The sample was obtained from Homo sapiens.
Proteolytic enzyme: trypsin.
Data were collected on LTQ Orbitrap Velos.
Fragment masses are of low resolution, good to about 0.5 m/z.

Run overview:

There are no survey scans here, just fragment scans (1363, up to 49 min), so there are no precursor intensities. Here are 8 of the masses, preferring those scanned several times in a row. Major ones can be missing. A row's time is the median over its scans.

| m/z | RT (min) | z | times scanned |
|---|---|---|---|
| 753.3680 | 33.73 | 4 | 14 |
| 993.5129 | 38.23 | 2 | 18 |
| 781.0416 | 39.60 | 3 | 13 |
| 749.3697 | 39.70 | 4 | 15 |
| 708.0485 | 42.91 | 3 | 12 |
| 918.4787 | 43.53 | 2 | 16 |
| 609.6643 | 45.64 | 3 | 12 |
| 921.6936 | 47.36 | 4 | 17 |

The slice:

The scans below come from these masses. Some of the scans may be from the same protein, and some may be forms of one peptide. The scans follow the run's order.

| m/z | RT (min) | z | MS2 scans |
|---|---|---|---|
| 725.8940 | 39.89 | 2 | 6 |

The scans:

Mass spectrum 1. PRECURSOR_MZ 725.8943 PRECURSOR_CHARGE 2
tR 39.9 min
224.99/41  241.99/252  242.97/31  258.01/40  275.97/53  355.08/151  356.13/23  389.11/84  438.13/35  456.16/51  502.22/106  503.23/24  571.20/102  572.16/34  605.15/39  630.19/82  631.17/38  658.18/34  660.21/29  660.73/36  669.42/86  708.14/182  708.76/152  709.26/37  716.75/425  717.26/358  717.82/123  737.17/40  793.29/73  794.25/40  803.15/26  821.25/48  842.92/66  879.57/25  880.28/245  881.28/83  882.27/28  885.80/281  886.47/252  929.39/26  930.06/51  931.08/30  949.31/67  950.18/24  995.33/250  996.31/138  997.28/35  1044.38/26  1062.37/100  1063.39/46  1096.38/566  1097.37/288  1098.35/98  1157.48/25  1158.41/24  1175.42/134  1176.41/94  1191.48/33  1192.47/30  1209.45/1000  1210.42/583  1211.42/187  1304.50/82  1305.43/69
Match: LKIFAM[+15.9949]PMQDIK
Certainty: 70%
Not ruled out: LKIFAMPM[+15.9949]QDIK, probability 30%
From: Melanoma antigen preferentially expressed in tumors (PRAME, P78395)
Peak annotations, assuming the first: 949.31 y8; 1096.38 y9; 1209.45 y10; 605.15 y10++; 669.42 y11++; 241.99 b2; 355.08 b3; 502.22 b4; 1304.50 b11; 224.99 b2-NH3; 716.75 p-H2O++; 356.13 b3 13C; 950.18 y8 13C; 1097.37 y9 13C; 1210.42 y10 13C; 1305.43 b11 13C

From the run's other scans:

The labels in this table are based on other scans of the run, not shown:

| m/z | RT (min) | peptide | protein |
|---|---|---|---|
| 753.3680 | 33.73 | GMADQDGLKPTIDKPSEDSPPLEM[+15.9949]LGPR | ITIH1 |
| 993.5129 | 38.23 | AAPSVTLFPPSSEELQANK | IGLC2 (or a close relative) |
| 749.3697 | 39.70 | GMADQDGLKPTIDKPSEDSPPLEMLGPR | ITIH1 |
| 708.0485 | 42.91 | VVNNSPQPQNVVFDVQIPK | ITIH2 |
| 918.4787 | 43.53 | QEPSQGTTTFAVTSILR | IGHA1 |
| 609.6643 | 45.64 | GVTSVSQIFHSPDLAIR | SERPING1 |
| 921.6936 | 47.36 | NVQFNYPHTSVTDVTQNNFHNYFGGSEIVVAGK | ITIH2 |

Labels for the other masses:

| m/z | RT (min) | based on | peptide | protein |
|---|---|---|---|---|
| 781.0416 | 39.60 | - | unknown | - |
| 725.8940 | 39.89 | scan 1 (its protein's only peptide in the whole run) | LKIFAM[+15.9949]PMQDIK (site uncertain) | PRAME (rests on one peptide) |